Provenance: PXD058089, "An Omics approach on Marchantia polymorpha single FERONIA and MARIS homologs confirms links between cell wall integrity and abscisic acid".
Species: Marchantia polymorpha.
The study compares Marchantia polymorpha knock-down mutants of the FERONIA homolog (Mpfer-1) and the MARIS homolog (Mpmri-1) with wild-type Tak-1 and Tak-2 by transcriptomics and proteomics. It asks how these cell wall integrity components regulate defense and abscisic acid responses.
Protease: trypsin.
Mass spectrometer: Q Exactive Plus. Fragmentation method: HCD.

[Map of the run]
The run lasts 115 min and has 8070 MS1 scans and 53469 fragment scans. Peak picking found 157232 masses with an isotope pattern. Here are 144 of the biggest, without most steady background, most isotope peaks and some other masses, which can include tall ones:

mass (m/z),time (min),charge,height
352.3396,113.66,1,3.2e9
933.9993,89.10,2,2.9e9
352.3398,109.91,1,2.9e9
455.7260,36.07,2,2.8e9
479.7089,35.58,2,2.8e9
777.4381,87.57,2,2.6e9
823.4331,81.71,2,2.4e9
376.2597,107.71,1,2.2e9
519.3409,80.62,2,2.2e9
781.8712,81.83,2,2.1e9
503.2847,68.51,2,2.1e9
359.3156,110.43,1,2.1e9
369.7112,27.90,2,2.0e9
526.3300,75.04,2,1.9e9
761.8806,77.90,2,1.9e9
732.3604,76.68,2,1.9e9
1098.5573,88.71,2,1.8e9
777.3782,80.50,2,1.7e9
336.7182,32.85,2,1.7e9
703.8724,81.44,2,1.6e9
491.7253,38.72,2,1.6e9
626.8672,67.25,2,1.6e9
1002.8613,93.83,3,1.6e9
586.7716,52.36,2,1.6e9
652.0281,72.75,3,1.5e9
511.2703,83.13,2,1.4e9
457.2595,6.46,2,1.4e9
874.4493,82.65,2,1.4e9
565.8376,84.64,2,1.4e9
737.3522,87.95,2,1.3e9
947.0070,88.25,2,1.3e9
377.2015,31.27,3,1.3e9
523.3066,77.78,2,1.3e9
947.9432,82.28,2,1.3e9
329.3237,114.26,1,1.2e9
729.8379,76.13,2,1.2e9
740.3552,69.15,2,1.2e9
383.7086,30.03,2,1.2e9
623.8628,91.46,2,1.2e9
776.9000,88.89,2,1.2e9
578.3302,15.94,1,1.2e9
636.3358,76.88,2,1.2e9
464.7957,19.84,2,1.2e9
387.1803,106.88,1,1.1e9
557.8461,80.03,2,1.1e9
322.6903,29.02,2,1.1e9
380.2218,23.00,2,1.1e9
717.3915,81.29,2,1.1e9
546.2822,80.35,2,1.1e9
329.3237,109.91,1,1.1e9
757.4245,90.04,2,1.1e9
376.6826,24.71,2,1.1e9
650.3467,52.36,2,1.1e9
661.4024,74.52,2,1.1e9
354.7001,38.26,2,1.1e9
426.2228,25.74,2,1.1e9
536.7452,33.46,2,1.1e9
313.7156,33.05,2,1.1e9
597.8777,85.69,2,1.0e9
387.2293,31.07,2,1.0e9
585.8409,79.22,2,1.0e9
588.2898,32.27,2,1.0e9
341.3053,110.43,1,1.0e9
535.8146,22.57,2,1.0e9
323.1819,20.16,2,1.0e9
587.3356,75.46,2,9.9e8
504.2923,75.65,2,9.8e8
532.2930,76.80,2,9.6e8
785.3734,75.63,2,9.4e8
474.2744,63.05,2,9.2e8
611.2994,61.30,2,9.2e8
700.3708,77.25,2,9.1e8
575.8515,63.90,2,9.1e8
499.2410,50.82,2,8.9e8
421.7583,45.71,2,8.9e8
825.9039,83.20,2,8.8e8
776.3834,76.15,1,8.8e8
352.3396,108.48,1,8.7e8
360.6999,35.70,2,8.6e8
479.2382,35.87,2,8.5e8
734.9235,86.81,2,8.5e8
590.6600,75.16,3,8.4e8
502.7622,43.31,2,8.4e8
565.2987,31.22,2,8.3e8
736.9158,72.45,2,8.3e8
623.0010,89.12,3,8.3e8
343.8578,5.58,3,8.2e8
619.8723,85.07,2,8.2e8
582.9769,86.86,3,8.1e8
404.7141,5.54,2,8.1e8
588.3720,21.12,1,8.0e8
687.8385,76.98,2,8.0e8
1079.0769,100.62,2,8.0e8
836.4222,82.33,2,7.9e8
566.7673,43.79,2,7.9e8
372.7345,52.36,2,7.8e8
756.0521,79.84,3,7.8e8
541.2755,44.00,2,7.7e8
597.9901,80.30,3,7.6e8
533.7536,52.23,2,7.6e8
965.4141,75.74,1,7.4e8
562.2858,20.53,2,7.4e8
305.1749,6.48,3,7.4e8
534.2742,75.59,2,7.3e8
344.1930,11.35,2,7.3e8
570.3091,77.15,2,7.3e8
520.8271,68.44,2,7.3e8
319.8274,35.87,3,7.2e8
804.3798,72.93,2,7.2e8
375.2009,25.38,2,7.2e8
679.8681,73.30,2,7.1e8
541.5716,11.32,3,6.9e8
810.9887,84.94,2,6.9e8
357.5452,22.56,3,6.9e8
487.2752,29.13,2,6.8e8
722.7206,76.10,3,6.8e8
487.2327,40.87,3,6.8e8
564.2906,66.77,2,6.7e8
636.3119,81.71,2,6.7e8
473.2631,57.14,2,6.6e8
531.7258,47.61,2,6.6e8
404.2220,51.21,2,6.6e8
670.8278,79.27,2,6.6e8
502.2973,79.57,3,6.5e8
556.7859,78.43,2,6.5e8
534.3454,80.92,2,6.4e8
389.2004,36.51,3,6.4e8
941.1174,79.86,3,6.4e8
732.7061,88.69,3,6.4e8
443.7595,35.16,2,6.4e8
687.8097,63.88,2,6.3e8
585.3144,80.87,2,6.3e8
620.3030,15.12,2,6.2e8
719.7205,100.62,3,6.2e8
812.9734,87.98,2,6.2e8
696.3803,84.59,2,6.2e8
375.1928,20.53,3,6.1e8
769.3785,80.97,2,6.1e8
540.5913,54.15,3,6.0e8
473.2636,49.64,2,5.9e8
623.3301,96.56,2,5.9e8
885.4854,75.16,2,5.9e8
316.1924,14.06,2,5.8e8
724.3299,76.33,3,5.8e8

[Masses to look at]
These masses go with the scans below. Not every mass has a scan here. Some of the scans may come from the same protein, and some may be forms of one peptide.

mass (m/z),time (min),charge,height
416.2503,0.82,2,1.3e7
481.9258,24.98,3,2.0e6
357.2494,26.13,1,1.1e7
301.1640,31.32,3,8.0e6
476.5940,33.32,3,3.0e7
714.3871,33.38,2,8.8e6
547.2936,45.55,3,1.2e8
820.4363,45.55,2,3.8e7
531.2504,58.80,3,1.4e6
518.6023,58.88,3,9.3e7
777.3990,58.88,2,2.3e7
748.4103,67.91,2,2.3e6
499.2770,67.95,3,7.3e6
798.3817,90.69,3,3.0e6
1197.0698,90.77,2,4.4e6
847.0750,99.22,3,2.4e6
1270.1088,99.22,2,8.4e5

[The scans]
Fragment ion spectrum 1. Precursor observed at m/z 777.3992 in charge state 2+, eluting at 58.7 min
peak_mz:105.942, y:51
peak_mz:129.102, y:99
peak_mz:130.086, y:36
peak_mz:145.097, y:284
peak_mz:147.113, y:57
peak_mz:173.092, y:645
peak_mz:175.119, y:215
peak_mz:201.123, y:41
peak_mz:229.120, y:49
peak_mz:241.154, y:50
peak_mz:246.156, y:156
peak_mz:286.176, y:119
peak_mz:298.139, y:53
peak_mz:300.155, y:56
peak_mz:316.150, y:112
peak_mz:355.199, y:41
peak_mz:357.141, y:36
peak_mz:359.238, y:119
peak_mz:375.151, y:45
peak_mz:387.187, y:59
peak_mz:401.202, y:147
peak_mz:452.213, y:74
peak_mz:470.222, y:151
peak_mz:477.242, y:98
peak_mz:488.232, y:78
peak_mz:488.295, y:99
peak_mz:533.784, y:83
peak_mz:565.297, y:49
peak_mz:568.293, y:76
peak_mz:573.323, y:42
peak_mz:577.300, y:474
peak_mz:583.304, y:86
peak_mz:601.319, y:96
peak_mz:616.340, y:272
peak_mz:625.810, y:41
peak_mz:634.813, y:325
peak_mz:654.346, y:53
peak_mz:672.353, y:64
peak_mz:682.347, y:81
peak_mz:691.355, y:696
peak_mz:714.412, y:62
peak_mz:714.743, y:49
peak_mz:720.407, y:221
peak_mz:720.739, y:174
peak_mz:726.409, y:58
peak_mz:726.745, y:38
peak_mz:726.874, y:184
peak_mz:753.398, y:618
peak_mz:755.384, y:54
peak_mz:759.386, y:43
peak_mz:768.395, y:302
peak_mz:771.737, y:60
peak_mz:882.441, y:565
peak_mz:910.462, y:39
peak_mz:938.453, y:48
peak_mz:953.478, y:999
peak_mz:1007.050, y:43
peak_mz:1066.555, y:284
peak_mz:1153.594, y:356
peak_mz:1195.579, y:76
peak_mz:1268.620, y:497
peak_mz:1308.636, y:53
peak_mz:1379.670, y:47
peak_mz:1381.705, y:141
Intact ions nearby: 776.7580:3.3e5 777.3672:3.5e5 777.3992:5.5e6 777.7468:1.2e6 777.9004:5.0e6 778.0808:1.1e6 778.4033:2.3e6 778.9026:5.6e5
Possible sequences:
#1 TALDSLAEHQEIAR 0.99
Protein: Ribonuclease (AXG93_1027s1120, A0A176W327)
Interpreted peaks:
| m/z | ion |
|---|---|
| 175.119 | y1 +R |
| 246.156 | y2 +A |
| 359.238 | y3 +I |
| 616.340 | y5 +QE |
| 753.398 | y6 +H |
| 882.441 | y7 +E |
| 953.478 | y8 +A |
| 477.242 | y8++ |
| 1066.555 | y9 +L |
| 533.784 | y9++ |
| 1153.594 | y10 +S |
| 577.300 | y10++ |
| 1268.620 | y11 +D |
| 634.813 | y11++ |
| 1381.705 | y12 +L |
| 691.355 | y12++ |
| 726.874 | y13++ +A |
| 173.092 | b2 +TA |
| 286.176 | b3 +L |
| 401.202 | b4 +D |
| 488.232 | b5 +S |
| 601.319 | b6 +L |
| 672.353 | b7 +A |
| 938.453 | b9 +EH |
| 1308.636 | b12 +QEI |
| 1379.670 | b13 +A |
| 568.293 | y10-H2O++ |
| 625.810 | y11-H2O++ |
| 682.347 | y12-H2O++ |
| 470.222 | b5-H2O |
| 583.304 | b6-H2O |
| 654.346 | b7-H2O |
| 145.097 | a2 |
| 573.323 | a6 |
| 910.462 | a9 |
| 768.395 | p-H2O++ |
| 201.123 | int SL |
| 229.120 | int LD |
| 298.139 | int LDS-H2O |
| 300.155 | int ALD |
| 316.150 | int LDS |
| 387.187 | int ALDS |

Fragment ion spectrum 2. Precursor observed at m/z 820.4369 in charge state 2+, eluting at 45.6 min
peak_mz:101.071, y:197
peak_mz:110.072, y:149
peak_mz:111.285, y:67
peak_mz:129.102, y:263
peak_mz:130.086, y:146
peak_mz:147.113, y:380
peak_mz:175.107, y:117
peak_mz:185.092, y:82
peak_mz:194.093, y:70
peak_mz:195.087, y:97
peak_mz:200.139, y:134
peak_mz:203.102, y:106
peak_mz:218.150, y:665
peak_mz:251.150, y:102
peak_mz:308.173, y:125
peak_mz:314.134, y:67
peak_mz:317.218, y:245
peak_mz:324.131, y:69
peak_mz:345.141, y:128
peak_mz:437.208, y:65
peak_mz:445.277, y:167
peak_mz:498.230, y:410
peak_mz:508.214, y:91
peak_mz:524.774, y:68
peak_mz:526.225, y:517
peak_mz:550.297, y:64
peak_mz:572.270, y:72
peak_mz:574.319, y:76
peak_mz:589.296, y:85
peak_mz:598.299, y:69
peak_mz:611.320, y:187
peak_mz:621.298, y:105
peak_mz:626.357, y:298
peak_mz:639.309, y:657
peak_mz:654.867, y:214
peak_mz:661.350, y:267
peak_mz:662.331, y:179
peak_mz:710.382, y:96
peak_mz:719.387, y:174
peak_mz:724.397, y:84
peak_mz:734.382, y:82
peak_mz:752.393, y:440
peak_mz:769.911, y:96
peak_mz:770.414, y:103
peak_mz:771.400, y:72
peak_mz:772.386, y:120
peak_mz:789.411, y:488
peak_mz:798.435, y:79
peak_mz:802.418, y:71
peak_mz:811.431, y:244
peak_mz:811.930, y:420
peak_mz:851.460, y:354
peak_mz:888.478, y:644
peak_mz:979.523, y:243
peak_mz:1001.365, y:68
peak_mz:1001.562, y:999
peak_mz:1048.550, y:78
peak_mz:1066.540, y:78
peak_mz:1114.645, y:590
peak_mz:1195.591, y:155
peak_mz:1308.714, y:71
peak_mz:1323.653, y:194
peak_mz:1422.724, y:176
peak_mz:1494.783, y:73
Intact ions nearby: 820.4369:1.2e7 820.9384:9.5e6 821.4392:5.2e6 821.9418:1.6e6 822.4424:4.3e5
Possible sequences:
#1 TTEGHLLVQSEQVAK 0.99
Protein: Ribonuclease (AXG93_1027s1120, A0A176W327)
Interpreted peaks:
| m/z | ion |
|---|---|
| 147.113 | y1 +K |
| 218.150 | y2 +A |
| 317.218 | y3 +V |
| 445.277 | y4 +Q |
| 574.319 | y5 +E |
| 661.350 | y6 +S |
| 789.411 | y7 +Q |
| 888.478 | y8 +V |
| 1001.562 | y9 +L |
| 1114.645 | y10 +L |
| 626.357 | y11++ +H |
| 1308.714 | y12 +G |
| 654.867 | y12++ |
| 719.387 | y13++ +E |
| 769.911 | y14++ +T |
| 203.102 | b2 +TT |
| 526.225 | b5 +EGH |
| 639.309 | b6 +L |
| 752.393 | b7 +L |
| 851.460 | b8 +V |
| 979.523 | b9 +Q |
| 1195.591 | b11 +SE |
| 598.299 | b11++ |
| 1323.653 | b12 +Q |
| 662.331 | b12++ |
| 1422.724 | b13 +V |
| 129.102 | y1-H2O |
| 130.086 | y1-NH3 |
| 200.139 | y2-H2O |
| 771.400 | y7-H2O |
| 772.386 | y7-NH3 |
| 710.382 | y13-H2O++ |
| 185.092 | b2-H2O |
| 314.134 | b3-H2O |
| 508.214 | b5-H2O |
| 621.298 | b6-H2O |
| 734.382 | b7-H2O |
| 1048.550 | b10-H2O |
| 524.774 | b10-H2O++ |
| 589.296 | b11-H2O++ |
| 175.107 | a2 |
| 498.230 | a5 |
| 724.397 | a7 |
| 811.431 | p-H2O++ |
| 811.930 | p-NH3++ |
| 195.087 | int GH |
| 251.150 | int HL |
| 308.173 | int GHL |
| 324.131 | int EGH |
| 345.141 | int QSE |
| 101.071 | Q immonium |
| 110.072 | H immonium |
| 770.414 | y14++ isotope |

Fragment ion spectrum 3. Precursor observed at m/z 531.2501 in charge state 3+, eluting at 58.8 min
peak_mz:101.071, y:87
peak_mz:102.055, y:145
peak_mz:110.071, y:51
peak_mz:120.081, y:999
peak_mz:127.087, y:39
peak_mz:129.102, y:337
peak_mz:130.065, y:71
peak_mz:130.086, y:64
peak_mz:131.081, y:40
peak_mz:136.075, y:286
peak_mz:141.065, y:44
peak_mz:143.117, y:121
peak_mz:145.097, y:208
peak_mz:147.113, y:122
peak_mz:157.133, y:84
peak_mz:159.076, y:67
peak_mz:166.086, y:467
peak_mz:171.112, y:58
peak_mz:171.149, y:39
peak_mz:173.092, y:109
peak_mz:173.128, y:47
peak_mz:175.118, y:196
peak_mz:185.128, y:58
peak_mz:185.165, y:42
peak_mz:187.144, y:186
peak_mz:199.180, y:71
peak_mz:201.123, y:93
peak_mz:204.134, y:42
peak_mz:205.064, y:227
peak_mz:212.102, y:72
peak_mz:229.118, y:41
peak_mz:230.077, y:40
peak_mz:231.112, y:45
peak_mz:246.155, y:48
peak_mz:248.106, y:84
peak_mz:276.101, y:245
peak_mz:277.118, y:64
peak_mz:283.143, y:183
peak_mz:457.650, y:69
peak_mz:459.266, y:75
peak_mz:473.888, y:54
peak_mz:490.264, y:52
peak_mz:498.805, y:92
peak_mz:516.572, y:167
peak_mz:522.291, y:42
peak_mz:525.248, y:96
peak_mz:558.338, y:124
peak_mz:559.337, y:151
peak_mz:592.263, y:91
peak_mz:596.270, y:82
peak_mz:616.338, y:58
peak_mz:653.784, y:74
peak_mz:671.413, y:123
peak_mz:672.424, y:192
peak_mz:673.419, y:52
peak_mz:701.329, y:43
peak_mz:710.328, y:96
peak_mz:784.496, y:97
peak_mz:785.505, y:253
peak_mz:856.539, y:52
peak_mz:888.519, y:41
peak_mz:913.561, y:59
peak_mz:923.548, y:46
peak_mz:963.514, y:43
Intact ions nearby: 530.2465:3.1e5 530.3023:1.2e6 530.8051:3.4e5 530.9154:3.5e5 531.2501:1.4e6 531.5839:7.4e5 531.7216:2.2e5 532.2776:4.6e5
Possible sequences:
#1 TALDSLAEHQEIAR with a calcium ion in place of two protons (+37.947 Da) (unlocalised) 0.40
Protein: Ribonuclease (AXG93_1027s1120, A0A176W327), if the peptide is right
Interpreted peaks:
| m/z | ion |
|---|---|
| 175.118 | y1 +R |
| 246.155 | y2 +A |
| 616.338 | y5 +QEI |
| 596.270 | y10++ |
| 653.784 | y11++ +D |
| 710.328 | y12++ +L |
| 473.888 | y12+++ |
| 173.092 | b2 +TA |
| 701.329 | y12-H2O++ |
| 145.097 | a2 |
| 525.248 | p-H2O+++ |
| 101.071 | Q immonium |
| 102.055 | E immonium |
| 110.071 | H immonium |

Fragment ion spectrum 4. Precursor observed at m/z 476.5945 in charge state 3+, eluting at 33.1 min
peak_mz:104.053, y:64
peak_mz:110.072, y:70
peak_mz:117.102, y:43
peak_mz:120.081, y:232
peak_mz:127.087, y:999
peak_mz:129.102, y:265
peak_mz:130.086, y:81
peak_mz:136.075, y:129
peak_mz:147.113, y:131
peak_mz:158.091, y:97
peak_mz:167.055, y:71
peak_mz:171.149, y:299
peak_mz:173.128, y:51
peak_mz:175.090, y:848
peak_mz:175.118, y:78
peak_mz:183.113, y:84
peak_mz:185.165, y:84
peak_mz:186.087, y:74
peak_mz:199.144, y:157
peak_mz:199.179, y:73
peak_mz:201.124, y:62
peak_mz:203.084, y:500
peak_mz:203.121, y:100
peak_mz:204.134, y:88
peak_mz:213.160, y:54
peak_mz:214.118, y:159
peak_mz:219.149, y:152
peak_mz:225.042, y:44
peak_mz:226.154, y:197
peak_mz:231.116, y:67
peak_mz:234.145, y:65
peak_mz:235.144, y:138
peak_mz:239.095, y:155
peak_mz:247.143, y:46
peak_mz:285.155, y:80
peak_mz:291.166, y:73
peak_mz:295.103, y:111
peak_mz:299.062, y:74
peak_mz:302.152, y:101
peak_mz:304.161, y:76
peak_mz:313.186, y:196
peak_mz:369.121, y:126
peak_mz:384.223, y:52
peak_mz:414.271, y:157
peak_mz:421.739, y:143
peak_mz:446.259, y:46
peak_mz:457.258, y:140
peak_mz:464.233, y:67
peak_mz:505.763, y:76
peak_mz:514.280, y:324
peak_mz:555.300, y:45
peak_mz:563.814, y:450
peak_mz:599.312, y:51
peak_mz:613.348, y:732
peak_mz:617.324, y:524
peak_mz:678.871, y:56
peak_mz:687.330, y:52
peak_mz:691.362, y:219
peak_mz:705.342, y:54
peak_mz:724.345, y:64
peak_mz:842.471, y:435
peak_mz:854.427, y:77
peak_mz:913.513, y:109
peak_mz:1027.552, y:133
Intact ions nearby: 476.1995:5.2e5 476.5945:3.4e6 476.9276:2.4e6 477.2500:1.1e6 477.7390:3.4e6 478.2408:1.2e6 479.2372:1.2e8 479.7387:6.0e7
Possible sequences:
#1 AMVVNAPKPGTASGK 0.99
Protein: Ribonuclease (AXG93_1027s1120, A0A176W327)
Interpreted peaks:
| m/z | ion |
|---|---|
| 147.113 | y1 +K |
| 204.134 | y2 +G |
| 291.166 | y3 +S |
| 617.324 | y7 |
| 842.471 | y9 +PK |
| 421.739 | y9++ |
| 913.513 | y10 +A |
| 457.258 | y10++ |
| 1027.552 | y11 +N |
| 514.280 | y11++ |
| 563.814 | y12++ +V |
| 613.348 | y13++ +V |
| 678.871 | y14++ +M |
| 203.084 | b2 +AM |
| 302.152 | b3 +V |
| 129.102 | y1-H2O |
| 130.086 | y1-NH3 |
| 599.312 | y7-H2O |
| 505.763 | y11-NH3++ |
| 555.300 | y12-NH3++ |
| 175.090 | a2 |
| 158.091 | int NA-CO |
| 171.149 | int VV-CO |
| 186.087 | int NA |
| 199.144 | int VV |
| 203.121 | int MV-CO |
| 214.118 | int VN |
| 226.154 | int PK |
| 231.116 | int MV |
| 285.155 | int VNA |
| 313.186 | int VVN |
| 384.223 | int VVNA |
| 104.053 | M immonium |

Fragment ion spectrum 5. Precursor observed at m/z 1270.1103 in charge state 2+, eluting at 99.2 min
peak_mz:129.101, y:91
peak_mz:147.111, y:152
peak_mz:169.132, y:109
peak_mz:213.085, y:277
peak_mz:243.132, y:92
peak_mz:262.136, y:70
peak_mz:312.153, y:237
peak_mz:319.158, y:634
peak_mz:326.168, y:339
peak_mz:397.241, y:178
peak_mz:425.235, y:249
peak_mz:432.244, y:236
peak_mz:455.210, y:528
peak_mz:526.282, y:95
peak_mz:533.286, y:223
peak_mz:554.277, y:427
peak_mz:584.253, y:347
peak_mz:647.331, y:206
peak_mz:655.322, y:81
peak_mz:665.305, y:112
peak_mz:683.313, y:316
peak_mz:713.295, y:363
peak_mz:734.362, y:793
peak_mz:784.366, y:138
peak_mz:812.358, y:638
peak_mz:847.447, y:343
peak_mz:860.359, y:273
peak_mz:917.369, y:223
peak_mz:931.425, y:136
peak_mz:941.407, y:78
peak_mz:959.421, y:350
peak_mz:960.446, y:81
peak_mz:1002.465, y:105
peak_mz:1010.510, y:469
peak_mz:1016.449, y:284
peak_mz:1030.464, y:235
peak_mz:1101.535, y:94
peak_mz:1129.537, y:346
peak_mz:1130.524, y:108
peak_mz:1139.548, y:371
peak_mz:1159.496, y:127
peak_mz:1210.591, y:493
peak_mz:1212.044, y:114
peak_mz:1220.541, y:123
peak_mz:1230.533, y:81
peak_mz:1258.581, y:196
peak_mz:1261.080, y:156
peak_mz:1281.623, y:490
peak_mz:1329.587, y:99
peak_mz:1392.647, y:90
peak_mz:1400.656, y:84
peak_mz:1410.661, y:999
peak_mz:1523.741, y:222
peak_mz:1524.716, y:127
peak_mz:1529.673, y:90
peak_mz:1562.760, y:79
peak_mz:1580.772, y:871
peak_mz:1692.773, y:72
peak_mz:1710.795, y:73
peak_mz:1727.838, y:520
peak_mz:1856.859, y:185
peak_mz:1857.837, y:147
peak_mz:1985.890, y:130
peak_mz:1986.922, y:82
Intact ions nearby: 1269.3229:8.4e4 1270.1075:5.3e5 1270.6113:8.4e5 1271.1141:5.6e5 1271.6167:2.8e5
Possible sequences:
#1 VPDLEEEFGIEAAEYLSNTIGDK 0.98
Protein: Ribonuclease (AXG93_1027s1120, A0A176W327)
Interpreted peaks:
| m/z | ion |
|---|---|
| 147.111 | y1 +K |
| 262.136 | y2 +D |
| 319.158 | y3 +G |
| 432.244 | y4 +I |
| 533.286 | y5 +T |
| 647.331 | y6 +N |
| 734.362 | y7 +S |
| 847.447 | y8 +L |
| 1010.510 | y9 +Y |
| 1139.548 | y10 +E |
| 1210.591 | y11 +A |
| 1281.623 | y12 +A |
| 1410.661 | y13 +E |
| 1523.741 | y14 +I |
| 1580.772 | y15 +G |
| 1727.838 | y16 +F |
| 1856.859 | y17 +E |
| 1985.890 | y18 +E |
| 1220.541 | y22++ |
| 312.153 | b3 +VPD |
| 425.235 | b4 +L |
| 554.277 | b5 +E |
| 683.313 | b6 +E |
| 812.358 | b7 +E |
| 959.421 | b8 +F |
| 1016.449 | b9 +G |
| 1129.537 | b10 +I |
| 1258.581 | b11 +E |
| 1329.587 | b12 +A |
| 1400.656 | b13 +A |
| 1529.673 | b14 +E |
| 1692.773 | b15 +Y |
| 129.101 | y1-H2O |
| 1392.647 | y13-H2O |
| 1562.760 | y15-H2O |
| 1710.795 | y16-NH3 |
| 1212.044 | y22-NH3++ |
| 665.305 | b6-H2O |
| 941.407 | b8-H2O |
| 169.132 | a2 |
| 397.241 | a4 |
| 526.282 | a5 |
| 655.322 | a6 |
| 784.366 | a7 |
| 1101.535 | a10 |
| 1261.080 | p-H2O++ |
| 213.085 | int PD |
| 243.132 | int LE |
| 326.168 | int PDL |
| 455.210 | int PDLE |
| 584.253 | int PDLEE |
| 713.295 | int PDLEEE |

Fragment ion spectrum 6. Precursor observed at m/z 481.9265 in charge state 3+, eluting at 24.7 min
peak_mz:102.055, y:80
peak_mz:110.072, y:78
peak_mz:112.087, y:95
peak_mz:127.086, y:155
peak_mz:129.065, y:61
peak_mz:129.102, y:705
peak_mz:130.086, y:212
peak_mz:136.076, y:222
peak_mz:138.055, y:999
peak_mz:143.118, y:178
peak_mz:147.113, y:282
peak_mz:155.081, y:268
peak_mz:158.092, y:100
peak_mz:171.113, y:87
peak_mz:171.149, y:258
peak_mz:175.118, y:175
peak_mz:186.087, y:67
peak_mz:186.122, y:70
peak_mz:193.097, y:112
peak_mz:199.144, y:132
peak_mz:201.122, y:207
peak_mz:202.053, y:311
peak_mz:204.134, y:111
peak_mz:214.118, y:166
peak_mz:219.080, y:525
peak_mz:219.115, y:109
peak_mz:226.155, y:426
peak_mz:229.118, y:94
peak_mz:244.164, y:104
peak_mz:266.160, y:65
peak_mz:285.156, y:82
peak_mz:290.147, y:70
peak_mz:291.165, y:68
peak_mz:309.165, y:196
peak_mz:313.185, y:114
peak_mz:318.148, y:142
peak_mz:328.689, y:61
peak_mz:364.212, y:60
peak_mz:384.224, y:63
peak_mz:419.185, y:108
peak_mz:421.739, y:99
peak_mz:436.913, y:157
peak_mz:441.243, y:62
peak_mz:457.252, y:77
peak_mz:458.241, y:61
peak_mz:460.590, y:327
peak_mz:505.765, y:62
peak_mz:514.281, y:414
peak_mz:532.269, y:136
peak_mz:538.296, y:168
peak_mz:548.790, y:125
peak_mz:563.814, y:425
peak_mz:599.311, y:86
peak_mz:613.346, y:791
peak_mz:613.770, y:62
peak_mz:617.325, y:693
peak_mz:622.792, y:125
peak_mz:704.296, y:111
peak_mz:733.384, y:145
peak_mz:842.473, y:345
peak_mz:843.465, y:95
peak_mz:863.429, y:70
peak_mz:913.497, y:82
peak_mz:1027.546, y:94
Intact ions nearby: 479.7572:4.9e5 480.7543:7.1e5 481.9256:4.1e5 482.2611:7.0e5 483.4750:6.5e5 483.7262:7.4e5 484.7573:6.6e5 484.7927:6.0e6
Compared with scan 4, this peptide measures about 16.00 Da heavier. The peaks in common include that scan's y9, y9++, y10, y10++, y11, y11++, y12++ and y13++. Moved by the same mass: that scan's b2 to 219.080, b3 to 318.148.
Possible sequences:
#1 AM(+15.99)VVNAPKPGTASGK 0.99
Protein: Ribonuclease (AXG93_1027s1120, A0A176W327)
Interpreted peaks:
| m/z | ion |
|---|---|
| 147.113 | y1 +K |
| 204.134 | y2 +G |
| 291.165 | y3 +S |
| 617.325 | y7 |
| 309.165 | y7++ |
| 842.473 | y9 +PK |
| 421.739 | y9++ |
| 913.497 | y10 +A |
| 457.252 | y10++ |
| 1027.546 | y11 +N |
| 514.281 | y11++ |
| 563.814 | y12++ +V |
| 613.346 | y13++ +V |
| 458.241 | y14+++ +M(+15.99) |
| 219.080 | b2 +AM(+15.99) |
| 318.148 | b3 +V |
| 129.102 | y1-H2O |
| 130.086 | y1-NH3 |
| 186.122 | y2-H2O |
| 599.311 | y7-H2O |
| 364.212 | y8-H2O++ |
| 505.765 | y11-NH3++ |
| 155.081 | b2-CH4SO |
| 538.296 | b6-CH4SO |
| 460.590 | p-CH4SO+++ |
| 285.156 | int VNA |
| 313.185 | int VVN |
| 384.224 | int VVNA |

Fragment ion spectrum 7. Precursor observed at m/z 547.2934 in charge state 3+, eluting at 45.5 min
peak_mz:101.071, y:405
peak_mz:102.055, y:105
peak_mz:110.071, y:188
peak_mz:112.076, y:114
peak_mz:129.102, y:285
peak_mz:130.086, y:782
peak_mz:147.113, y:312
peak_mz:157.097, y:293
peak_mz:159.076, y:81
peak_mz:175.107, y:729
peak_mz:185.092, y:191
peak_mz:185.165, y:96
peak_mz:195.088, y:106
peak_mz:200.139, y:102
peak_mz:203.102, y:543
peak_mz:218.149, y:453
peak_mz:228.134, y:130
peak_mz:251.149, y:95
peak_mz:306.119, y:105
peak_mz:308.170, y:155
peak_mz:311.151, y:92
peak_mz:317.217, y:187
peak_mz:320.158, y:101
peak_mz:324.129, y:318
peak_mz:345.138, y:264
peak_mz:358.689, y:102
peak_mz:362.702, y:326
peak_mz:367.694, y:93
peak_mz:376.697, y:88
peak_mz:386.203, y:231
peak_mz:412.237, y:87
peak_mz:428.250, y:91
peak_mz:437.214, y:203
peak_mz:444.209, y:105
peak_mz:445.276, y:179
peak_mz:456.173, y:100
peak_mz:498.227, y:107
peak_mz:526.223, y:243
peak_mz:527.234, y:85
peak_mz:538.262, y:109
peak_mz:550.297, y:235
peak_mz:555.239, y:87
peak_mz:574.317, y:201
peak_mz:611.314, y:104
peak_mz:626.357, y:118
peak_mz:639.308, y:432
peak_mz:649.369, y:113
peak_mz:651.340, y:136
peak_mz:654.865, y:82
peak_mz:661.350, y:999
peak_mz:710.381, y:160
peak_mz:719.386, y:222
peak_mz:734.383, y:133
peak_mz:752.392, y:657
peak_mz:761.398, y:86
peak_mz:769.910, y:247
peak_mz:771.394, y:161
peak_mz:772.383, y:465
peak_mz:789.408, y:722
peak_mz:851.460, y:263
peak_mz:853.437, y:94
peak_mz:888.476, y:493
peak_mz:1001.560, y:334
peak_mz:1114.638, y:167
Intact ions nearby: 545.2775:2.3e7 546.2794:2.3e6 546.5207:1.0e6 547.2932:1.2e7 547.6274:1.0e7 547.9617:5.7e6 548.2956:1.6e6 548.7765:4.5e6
The same neutral mass as scan 2, at another charge and at about the same time. Recurring here: scan 2's y7, y8, y9, y10, y11++, y12++, y13++ and y14++.
Possible sequences:
#1 TTEGHLLVQSEQVAK 0.99
Protein: Ribonuclease (AXG93_1027s1120, A0A176W327)
Interpreted peaks:
| m/z | ion |
|---|---|
| 147.113 | y1 +K |
| 218.149 | y2 +A |
| 317.217 | y3 +V |
| 445.276 | y4 +Q |
| 574.317 | y5 +E |
| 661.350 | y6 +S |
| 789.408 | y7 +Q |
| 888.476 | y8 +V |
| 1001.560 | y9 +L |
| 1114.638 | y10 +L |
| 626.357 | y11++ +H |
| 654.865 | y12++ +G |
| 719.386 | y13++ +E |
| 769.910 | y14++ +T |
| 203.102 | b2 +TT |
| 526.223 | b5 +EGH |
| 639.308 | b6 +L |
| 320.158 | b6++ |
| 752.392 | b7 +L |
| 376.697 | b7++ |
| 851.460 | b8 +V |
| 129.102 | y1-H2O |
| 130.086 | y1-NH3 |
| 200.139 | y2-H2O |
| 428.250 | y4-NH3 |
| 771.394 | y7-H2O |
| 772.383 | y7-NH3 |
| 386.203 | y7-H2O++ |
| 710.381 | y13-H2O++ |
| 761.398 | y14-NH3++ |
| 185.092 | b2-H2O |
| 311.151 | b6-H2O++ |
| 734.383 | b7-H2O |
| 367.694 | b7-H2O++ |
| 175.107 | a2 |
| 498.227 | a5 |
| 611.314 | a6 |
| 195.088 | int GH |
| 228.134 | int VQ |
| 251.149 | int HL |
| 306.119 | int EGH-H2O |
| 308.170 | int GHL |
| 324.129 | int EGH |
| 345.138 | int QSE |
| 437.214 | int EGHL |
| 444.209 | int VQSE |
| 101.071 | Q immonium |
| 102.055 | E immonium |
| 110.071 | H immonium |

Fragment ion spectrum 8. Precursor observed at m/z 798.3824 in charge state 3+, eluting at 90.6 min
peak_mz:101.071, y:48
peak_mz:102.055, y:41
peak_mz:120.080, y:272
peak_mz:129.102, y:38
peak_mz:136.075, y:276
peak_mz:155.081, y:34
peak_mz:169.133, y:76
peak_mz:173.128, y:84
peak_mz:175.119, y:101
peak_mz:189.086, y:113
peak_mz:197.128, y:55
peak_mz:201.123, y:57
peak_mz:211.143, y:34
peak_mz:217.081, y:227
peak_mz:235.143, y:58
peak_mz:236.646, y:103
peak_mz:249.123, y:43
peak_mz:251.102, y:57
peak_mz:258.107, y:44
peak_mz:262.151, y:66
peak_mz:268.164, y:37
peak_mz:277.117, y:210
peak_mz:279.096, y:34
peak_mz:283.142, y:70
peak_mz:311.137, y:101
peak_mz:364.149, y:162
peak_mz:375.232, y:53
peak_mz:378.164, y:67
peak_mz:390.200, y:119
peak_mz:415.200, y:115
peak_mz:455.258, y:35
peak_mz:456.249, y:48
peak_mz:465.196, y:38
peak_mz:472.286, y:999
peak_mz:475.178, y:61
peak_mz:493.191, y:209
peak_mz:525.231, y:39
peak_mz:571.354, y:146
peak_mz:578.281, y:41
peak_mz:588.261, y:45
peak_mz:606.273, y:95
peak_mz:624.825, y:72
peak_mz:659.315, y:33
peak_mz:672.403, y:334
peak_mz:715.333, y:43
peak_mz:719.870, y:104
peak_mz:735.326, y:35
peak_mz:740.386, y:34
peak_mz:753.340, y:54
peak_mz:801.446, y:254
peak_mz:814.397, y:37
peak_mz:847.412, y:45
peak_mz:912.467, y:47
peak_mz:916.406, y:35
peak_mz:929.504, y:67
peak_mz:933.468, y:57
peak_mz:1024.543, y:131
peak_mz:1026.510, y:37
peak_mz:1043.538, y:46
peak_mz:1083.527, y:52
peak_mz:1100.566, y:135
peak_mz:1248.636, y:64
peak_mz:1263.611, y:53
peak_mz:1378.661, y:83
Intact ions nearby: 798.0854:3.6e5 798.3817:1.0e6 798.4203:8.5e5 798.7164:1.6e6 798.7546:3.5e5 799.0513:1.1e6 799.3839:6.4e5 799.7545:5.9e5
Possible sequences:
#1 SEFEIFYVDYGNQETVPLSR 0.99
Protein: Ribonuclease (AXG93_1027s1120, A0A176W327)
Interpreted peaks:
| m/z | ion |
|---|---|
| 175.119 | y1 +R |
| 262.151 | y2 +S |
| 375.232 | y3 +L |
| 472.286 | y4 +P |
| 236.646 | y4++ |
| 571.354 | y5 +V |
| 672.403 | y6 +T |
| 801.446 | y7 +E |
| 929.504 | y8 +Q |
| 1043.538 | y9 +N |
| 1100.566 | y10 +G |
| 1263.611 | y11 +Y |
| 1378.661 | y12 +D |
| 217.081 | b2 +SE |
| 364.149 | b3 +F |
| 493.191 | b4 +E |
| 606.273 | b5 +I |
| 753.340 | b6 +F |
| 916.406 | b7 +Y |
| 455.258 | y4-NH3 |
| 912.467 | y8-NH3 |
| 456.249 | y8-H2O++ |
| 1026.510 | y9-NH3 |
| 1083.527 | y10-NH3 |
| 475.178 | b4-H2O |
| 588.261 | b5-H2O |
| 735.326 | b6-H2O |
| 189.086 | a2 |
| 465.196 | a4 |
| 578.281 | a5 |
| 169.133 | int VP-CO |
| 173.128 | int TV-CO |
| 197.128 | int VP |
| 201.123 | int TV |
| 211.143 | int PL |
| 249.123 | int EF-CO |
| 251.102 | int DY-CO |
| 258.107 | int QE |
| 277.117 | int EF |
| 279.096 | int DY |
| 283.142 | int FY-CO |
| 311.137 | int FY |
| 378.164 | int YVD |
| 390.200 | int FEI |
| 525.231 | int FYVD |
| 101.071 | Q immonium |
| 102.055 | E immonium |
| 120.080 | F immonium |
| 136.075 | Y immonium |

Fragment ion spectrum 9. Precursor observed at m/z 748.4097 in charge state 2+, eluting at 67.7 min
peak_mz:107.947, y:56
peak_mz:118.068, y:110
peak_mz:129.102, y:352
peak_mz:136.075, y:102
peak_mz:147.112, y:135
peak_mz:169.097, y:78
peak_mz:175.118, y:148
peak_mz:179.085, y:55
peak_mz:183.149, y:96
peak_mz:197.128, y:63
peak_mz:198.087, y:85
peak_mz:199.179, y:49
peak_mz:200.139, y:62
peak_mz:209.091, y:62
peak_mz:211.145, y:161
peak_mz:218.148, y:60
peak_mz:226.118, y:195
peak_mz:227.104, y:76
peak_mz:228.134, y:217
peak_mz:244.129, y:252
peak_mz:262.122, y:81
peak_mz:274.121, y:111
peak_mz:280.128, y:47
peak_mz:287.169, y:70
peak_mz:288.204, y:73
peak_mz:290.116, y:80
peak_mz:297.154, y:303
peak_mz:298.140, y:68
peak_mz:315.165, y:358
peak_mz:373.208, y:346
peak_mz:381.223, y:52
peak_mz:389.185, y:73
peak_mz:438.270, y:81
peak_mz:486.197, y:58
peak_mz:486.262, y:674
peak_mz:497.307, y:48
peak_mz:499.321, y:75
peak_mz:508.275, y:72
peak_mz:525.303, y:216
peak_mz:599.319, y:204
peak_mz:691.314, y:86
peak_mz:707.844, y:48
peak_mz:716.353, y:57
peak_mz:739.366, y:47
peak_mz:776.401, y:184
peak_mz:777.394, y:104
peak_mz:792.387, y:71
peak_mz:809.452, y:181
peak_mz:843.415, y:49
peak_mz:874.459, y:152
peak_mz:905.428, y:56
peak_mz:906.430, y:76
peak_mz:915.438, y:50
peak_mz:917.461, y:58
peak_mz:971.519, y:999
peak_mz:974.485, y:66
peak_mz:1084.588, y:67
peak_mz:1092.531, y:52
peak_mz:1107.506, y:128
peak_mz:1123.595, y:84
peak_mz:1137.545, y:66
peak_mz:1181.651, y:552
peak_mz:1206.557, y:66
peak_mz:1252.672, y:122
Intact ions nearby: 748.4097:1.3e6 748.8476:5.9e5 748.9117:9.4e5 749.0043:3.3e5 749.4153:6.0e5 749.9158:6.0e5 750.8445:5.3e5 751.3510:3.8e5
Possible sequences:
#1 DKAPLPPGSFIPEK 0.99
Protein: Ribonuclease (AXG93_1027s1120, A0A176W327)
Interpreted peaks:
| m/z | ion |
|---|---|
| 147.112 | y1 +K |
| 373.208 | y3 +PE |
| 874.459 | y8 |
| 971.519 | y9 +P |
| 486.262 | y9++ |
| 1084.588 | y10 +L |
| 1181.651 | y11 +P |
| 1252.672 | y12 +A |
| 244.129 | b2 +DK |
| 315.165 | b3 +A |
| 525.303 | b5 +PL |
| 1123.595 | b11 |
| 129.102 | y1-H2O |
| 226.118 | b2-H2O |
| 227.104 | b2-NH3 |
| 297.154 | b3-H2O |
| 298.140 | b3-NH3 |
| 508.275 | b5-NH3 |
| 287.169 | a3 |
| 497.307 | a5 |
| 169.097 | int AP |
| 183.149 | int PL-CO |
| 200.139 | int KA |
| 211.145 | int PL |
| 599.319 | int PPGSFI |

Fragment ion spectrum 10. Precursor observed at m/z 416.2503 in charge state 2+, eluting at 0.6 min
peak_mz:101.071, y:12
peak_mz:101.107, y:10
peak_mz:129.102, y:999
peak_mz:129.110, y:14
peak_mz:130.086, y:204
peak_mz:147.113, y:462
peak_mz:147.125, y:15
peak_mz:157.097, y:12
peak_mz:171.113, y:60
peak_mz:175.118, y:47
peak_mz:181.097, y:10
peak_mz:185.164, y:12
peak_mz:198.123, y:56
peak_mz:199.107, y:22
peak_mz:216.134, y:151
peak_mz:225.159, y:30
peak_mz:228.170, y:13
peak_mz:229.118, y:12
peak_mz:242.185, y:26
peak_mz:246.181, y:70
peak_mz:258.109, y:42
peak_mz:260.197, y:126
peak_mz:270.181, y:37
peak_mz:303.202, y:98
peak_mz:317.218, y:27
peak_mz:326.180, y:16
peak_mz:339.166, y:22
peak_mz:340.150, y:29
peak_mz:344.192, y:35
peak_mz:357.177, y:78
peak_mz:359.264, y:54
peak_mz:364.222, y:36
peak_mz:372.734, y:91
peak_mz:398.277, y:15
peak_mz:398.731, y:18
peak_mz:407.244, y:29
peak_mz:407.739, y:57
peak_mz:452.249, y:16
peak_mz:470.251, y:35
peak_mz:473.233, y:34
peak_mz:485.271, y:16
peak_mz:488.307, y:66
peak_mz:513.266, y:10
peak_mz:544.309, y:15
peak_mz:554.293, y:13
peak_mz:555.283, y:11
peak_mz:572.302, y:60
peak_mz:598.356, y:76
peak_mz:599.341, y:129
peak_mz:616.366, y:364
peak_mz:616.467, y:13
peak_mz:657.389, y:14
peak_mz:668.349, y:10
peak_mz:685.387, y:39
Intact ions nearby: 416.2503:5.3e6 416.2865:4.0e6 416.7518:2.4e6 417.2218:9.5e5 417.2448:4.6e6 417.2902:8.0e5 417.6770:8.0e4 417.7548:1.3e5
Possible sequences:
#1 SKQEVLK 0.99
Protein: Ribonuclease (AXG93_1027s1120, A0A176W327)
Interpreted peaks:
| m/z | ion |
|---|---|
| 147.113 | y1 +K |
| 260.197 | y2 +L |
| 359.264 | y3 +V |
| 488.307 | y4 +E |
| 616.366 | y5 +Q |
| 372.734 | y6++ +K |
| 216.134 | b2 +SK |
| 344.192 | b3 +Q |
| 473.233 | b4 +E |
| 572.302 | b5 +V |
| 685.387 | b6 +L |
| 129.102 | y1-H2O |
| 130.086 | y1-NH3 |
| 242.185 | y2-H2O |
| 598.356 | y5-H2O |
| 599.341 | y5-NH3 |
| 364.222 | y6-NH3++ |
| 198.123 | b2-H2O |
| 199.107 | b2-NH3 |
| 326.180 | b3-H2O |
| 554.293 | b5-H2O |
| 544.309 | a5 |
| 657.389 | a6 |
| 407.244 | p-H2O++ |
| 407.739 | p-NH3++ |
| 229.118 | int EV |
| 258.109 | int QE |
| 339.166 | int QEV-H2O |
| 357.177 | int QEV |
| 485.271 | int KQEV |
| 101.071 | Q immonium |
| 101.107 | K immonium |

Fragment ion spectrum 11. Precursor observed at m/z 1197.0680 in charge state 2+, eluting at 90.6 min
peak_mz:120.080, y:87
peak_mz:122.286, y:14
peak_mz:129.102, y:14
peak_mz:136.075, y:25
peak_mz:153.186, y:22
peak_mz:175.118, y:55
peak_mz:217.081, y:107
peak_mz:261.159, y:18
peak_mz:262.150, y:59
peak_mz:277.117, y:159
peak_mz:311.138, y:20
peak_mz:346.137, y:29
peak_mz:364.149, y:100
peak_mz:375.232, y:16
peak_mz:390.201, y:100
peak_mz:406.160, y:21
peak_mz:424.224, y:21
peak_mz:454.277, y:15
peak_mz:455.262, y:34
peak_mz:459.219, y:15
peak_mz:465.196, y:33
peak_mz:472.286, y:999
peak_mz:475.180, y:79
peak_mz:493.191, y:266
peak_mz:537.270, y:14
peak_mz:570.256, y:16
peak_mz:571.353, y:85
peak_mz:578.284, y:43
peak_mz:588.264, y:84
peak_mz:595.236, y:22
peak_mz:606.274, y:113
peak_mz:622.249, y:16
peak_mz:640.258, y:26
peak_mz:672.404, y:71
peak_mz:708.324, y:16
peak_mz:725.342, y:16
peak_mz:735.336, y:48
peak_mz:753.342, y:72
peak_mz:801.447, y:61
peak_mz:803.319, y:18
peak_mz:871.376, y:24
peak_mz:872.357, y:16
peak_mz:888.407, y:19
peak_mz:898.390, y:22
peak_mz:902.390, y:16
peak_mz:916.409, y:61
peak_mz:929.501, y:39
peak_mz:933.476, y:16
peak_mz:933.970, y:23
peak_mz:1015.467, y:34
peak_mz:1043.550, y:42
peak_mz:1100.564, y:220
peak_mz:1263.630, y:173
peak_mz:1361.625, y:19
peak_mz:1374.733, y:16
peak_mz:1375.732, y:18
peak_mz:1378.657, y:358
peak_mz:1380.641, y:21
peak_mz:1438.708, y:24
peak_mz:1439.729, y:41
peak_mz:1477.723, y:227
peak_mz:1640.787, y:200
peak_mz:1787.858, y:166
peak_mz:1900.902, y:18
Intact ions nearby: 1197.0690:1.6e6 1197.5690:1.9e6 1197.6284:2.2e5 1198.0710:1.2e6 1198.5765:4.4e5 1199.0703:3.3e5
The same neutral mass as scan 8, in a different charge state and at about the same time. Shared peaks include scan 8's y5, y6, y7, y8, y9, y10, y11 and y12.
Possible sequences:
#1 SEFEIFYVDYGNQETVPLSR 0.99
Protein: Ribonuclease (AXG93_1027s1120, A0A176W327)
Interpreted peaks:
| m/z | ion |
|---|---|
| 175.118 | y1 +R |
| 262.150 | y2 +S |
| 375.232 | y3 +L |
| 472.286 | y4 +P |
| 571.353 | y5 +V |
| 672.404 | y6 +T |
| 801.447 | y7 +E |
| 929.501 | y8 +Q |
| 1043.550 | y9 +N |
| 1100.564 | y10 +G |
| 1263.630 | y11 +Y |
| 1378.657 | y12 +D |
| 1477.723 | y13 +V |
| 1640.787 | y14 +Y |
| 1787.858 | y15 +F |
| 217.081 | b2 +SE |
| 364.149 | b3 +F |
| 493.191 | b4 +E |
| 606.274 | b5 +I |
| 753.342 | b6 +F |
| 916.409 | b7 +Y |
| 1015.467 | b8 +V |
| 454.277 | y4-H2O |
| 455.262 | y4-NH3 |
| 1361.625 | y12-NH3 |
| 346.137 | b3-H2O |
| 475.180 | b4-H2O |
| 588.264 | b5-H2O |
| 735.336 | b6-H2O |
| 898.390 | b7-H2O |
| 465.196 | a4 |
| 578.284 | a5 |
| 888.407 | a7 |
| 261.159 | int IF |
| 277.117 | int EF |
| 311.138 | int FY |
| 390.201 | int FEI |
| 406.160 | int EFE |
| 424.224 | int IFY |
| 537.270 | int FEIF |
| 120.080 | F immonium |
| 136.075 | Y immonium |

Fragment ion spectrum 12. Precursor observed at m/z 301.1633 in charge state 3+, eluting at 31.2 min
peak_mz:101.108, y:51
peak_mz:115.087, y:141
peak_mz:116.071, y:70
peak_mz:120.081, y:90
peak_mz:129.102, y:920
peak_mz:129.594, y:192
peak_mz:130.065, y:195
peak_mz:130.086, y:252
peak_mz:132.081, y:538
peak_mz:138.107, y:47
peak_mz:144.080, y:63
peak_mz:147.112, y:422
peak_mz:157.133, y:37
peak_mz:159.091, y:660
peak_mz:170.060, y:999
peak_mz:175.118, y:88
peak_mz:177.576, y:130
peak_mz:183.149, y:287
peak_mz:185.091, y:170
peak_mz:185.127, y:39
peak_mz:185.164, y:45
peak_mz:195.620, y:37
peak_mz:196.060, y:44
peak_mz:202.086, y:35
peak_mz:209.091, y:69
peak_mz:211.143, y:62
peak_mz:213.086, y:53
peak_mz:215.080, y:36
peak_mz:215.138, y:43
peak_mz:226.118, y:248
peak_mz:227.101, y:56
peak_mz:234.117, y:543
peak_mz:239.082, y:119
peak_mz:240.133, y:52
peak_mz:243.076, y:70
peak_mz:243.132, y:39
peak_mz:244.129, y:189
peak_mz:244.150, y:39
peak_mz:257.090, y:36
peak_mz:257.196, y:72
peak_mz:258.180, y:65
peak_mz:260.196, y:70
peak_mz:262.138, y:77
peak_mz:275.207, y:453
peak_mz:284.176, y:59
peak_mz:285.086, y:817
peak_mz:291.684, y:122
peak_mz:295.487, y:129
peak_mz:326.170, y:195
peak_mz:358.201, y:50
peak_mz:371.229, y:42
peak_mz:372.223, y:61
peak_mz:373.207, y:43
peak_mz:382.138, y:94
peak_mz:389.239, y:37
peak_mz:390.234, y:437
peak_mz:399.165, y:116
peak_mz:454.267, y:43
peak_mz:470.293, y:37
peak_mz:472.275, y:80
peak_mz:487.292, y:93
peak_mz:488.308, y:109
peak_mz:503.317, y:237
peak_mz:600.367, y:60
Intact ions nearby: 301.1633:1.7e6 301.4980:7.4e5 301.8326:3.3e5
Possible sequences:
#1 WDPIDKK 0.99
Protein: Ribonuclease (AXG93_1027s1120, A0A176W327)
Interpreted peaks:
| m/z | ion |
|---|---|
| 147.112 | y1 +K |
| 275.207 | y2 +K |
| 138.107 | y2++ |
| 390.234 | y3 +D |
| 195.620 | y3++ |
| 503.317 | y4 +I |
| 600.367 | y5 +P |
| 358.201 | y6++ +D |
| 399.165 | b3 +WDP |
| 129.102 | y1-H2O |
| 130.086 | y1-NH3 |
| 257.196 | y2-H2O |
| 258.180 | y2-NH3 |
| 129.594 | y2-NH3++ |
| 372.223 | y3-H2O |
| 373.207 | y3-NH3 |
| 291.684 | y5-H2O++ |
| 295.487 | p-NH3+++ |
| 326.170 | int DPI |
| 454.267 | int PIDK |
| 101.108 | K immonium |
| 159.091 | W immonium |

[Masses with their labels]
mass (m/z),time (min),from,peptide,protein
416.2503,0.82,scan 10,SKQEVLK,Ribonuclease (A0A176W327)
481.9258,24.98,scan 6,AM(+15.99)VVNAPKPGTASGK,Ribonuclease (A0A176W327)
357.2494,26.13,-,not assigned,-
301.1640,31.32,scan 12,WDPIDKK,Ribonuclease (A0A176W327)
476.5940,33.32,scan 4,AMVVNAPKPGTASGK,Ribonuclease (A0A176W327)
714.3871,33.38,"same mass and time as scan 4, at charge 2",AMVVNAPKPGTASGK,Ribonuclease (A0A176W327)
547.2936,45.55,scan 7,TTEGHLLVQSEQVAK,Ribonuclease (A0A176W327)
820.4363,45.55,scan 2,TTEGHLLVQSEQVAK,Ribonuclease (A0A176W327)
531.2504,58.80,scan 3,"TALDSLAEHQEIAR plus a calcium ion in place of two protons (+37.947 Da), site not determined (only a guess)","Ribonuclease (A0A176W327), if the peptide is right"
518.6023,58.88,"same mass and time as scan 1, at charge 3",TALDSLAEHQEIAR,Ribonuclease (A0A176W327)
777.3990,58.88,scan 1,TALDSLAEHQEIAR,Ribonuclease (A0A176W327)
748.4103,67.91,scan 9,DKAPLPPGSFIPEK,Ribonuclease (A0A176W327)
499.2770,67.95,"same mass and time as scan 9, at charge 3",DKAPLPPGSFIPEK,Ribonuclease (A0A176W327)
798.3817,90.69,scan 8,SEFEIFYVDYGNQETVPLSR,Ribonuclease (A0A176W327)
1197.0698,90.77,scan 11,SEFEIFYVDYGNQETVPLSR,Ribonuclease (A0A176W327)
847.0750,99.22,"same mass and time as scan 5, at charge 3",VPDLEEEFGIEAAEYLSNTIGDK,Ribonuclease (A0A176W327)
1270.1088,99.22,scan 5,VPDLEEEFGIEAAEYLSNTIGDK,Ribonuclease (A0A176W327)

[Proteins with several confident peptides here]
- Scans 1, 2, 4, 5, 6, 7, 8, 9, 10, 11 and 12: 8 peptides of Ribonuclease (AXG93_1027s1120, A0A176W327). These scans cover residues 697-711, 738-744, 776-789, 806-840, 865-887 and 943-963 of its 994 residues. Scan 3 may belong here too.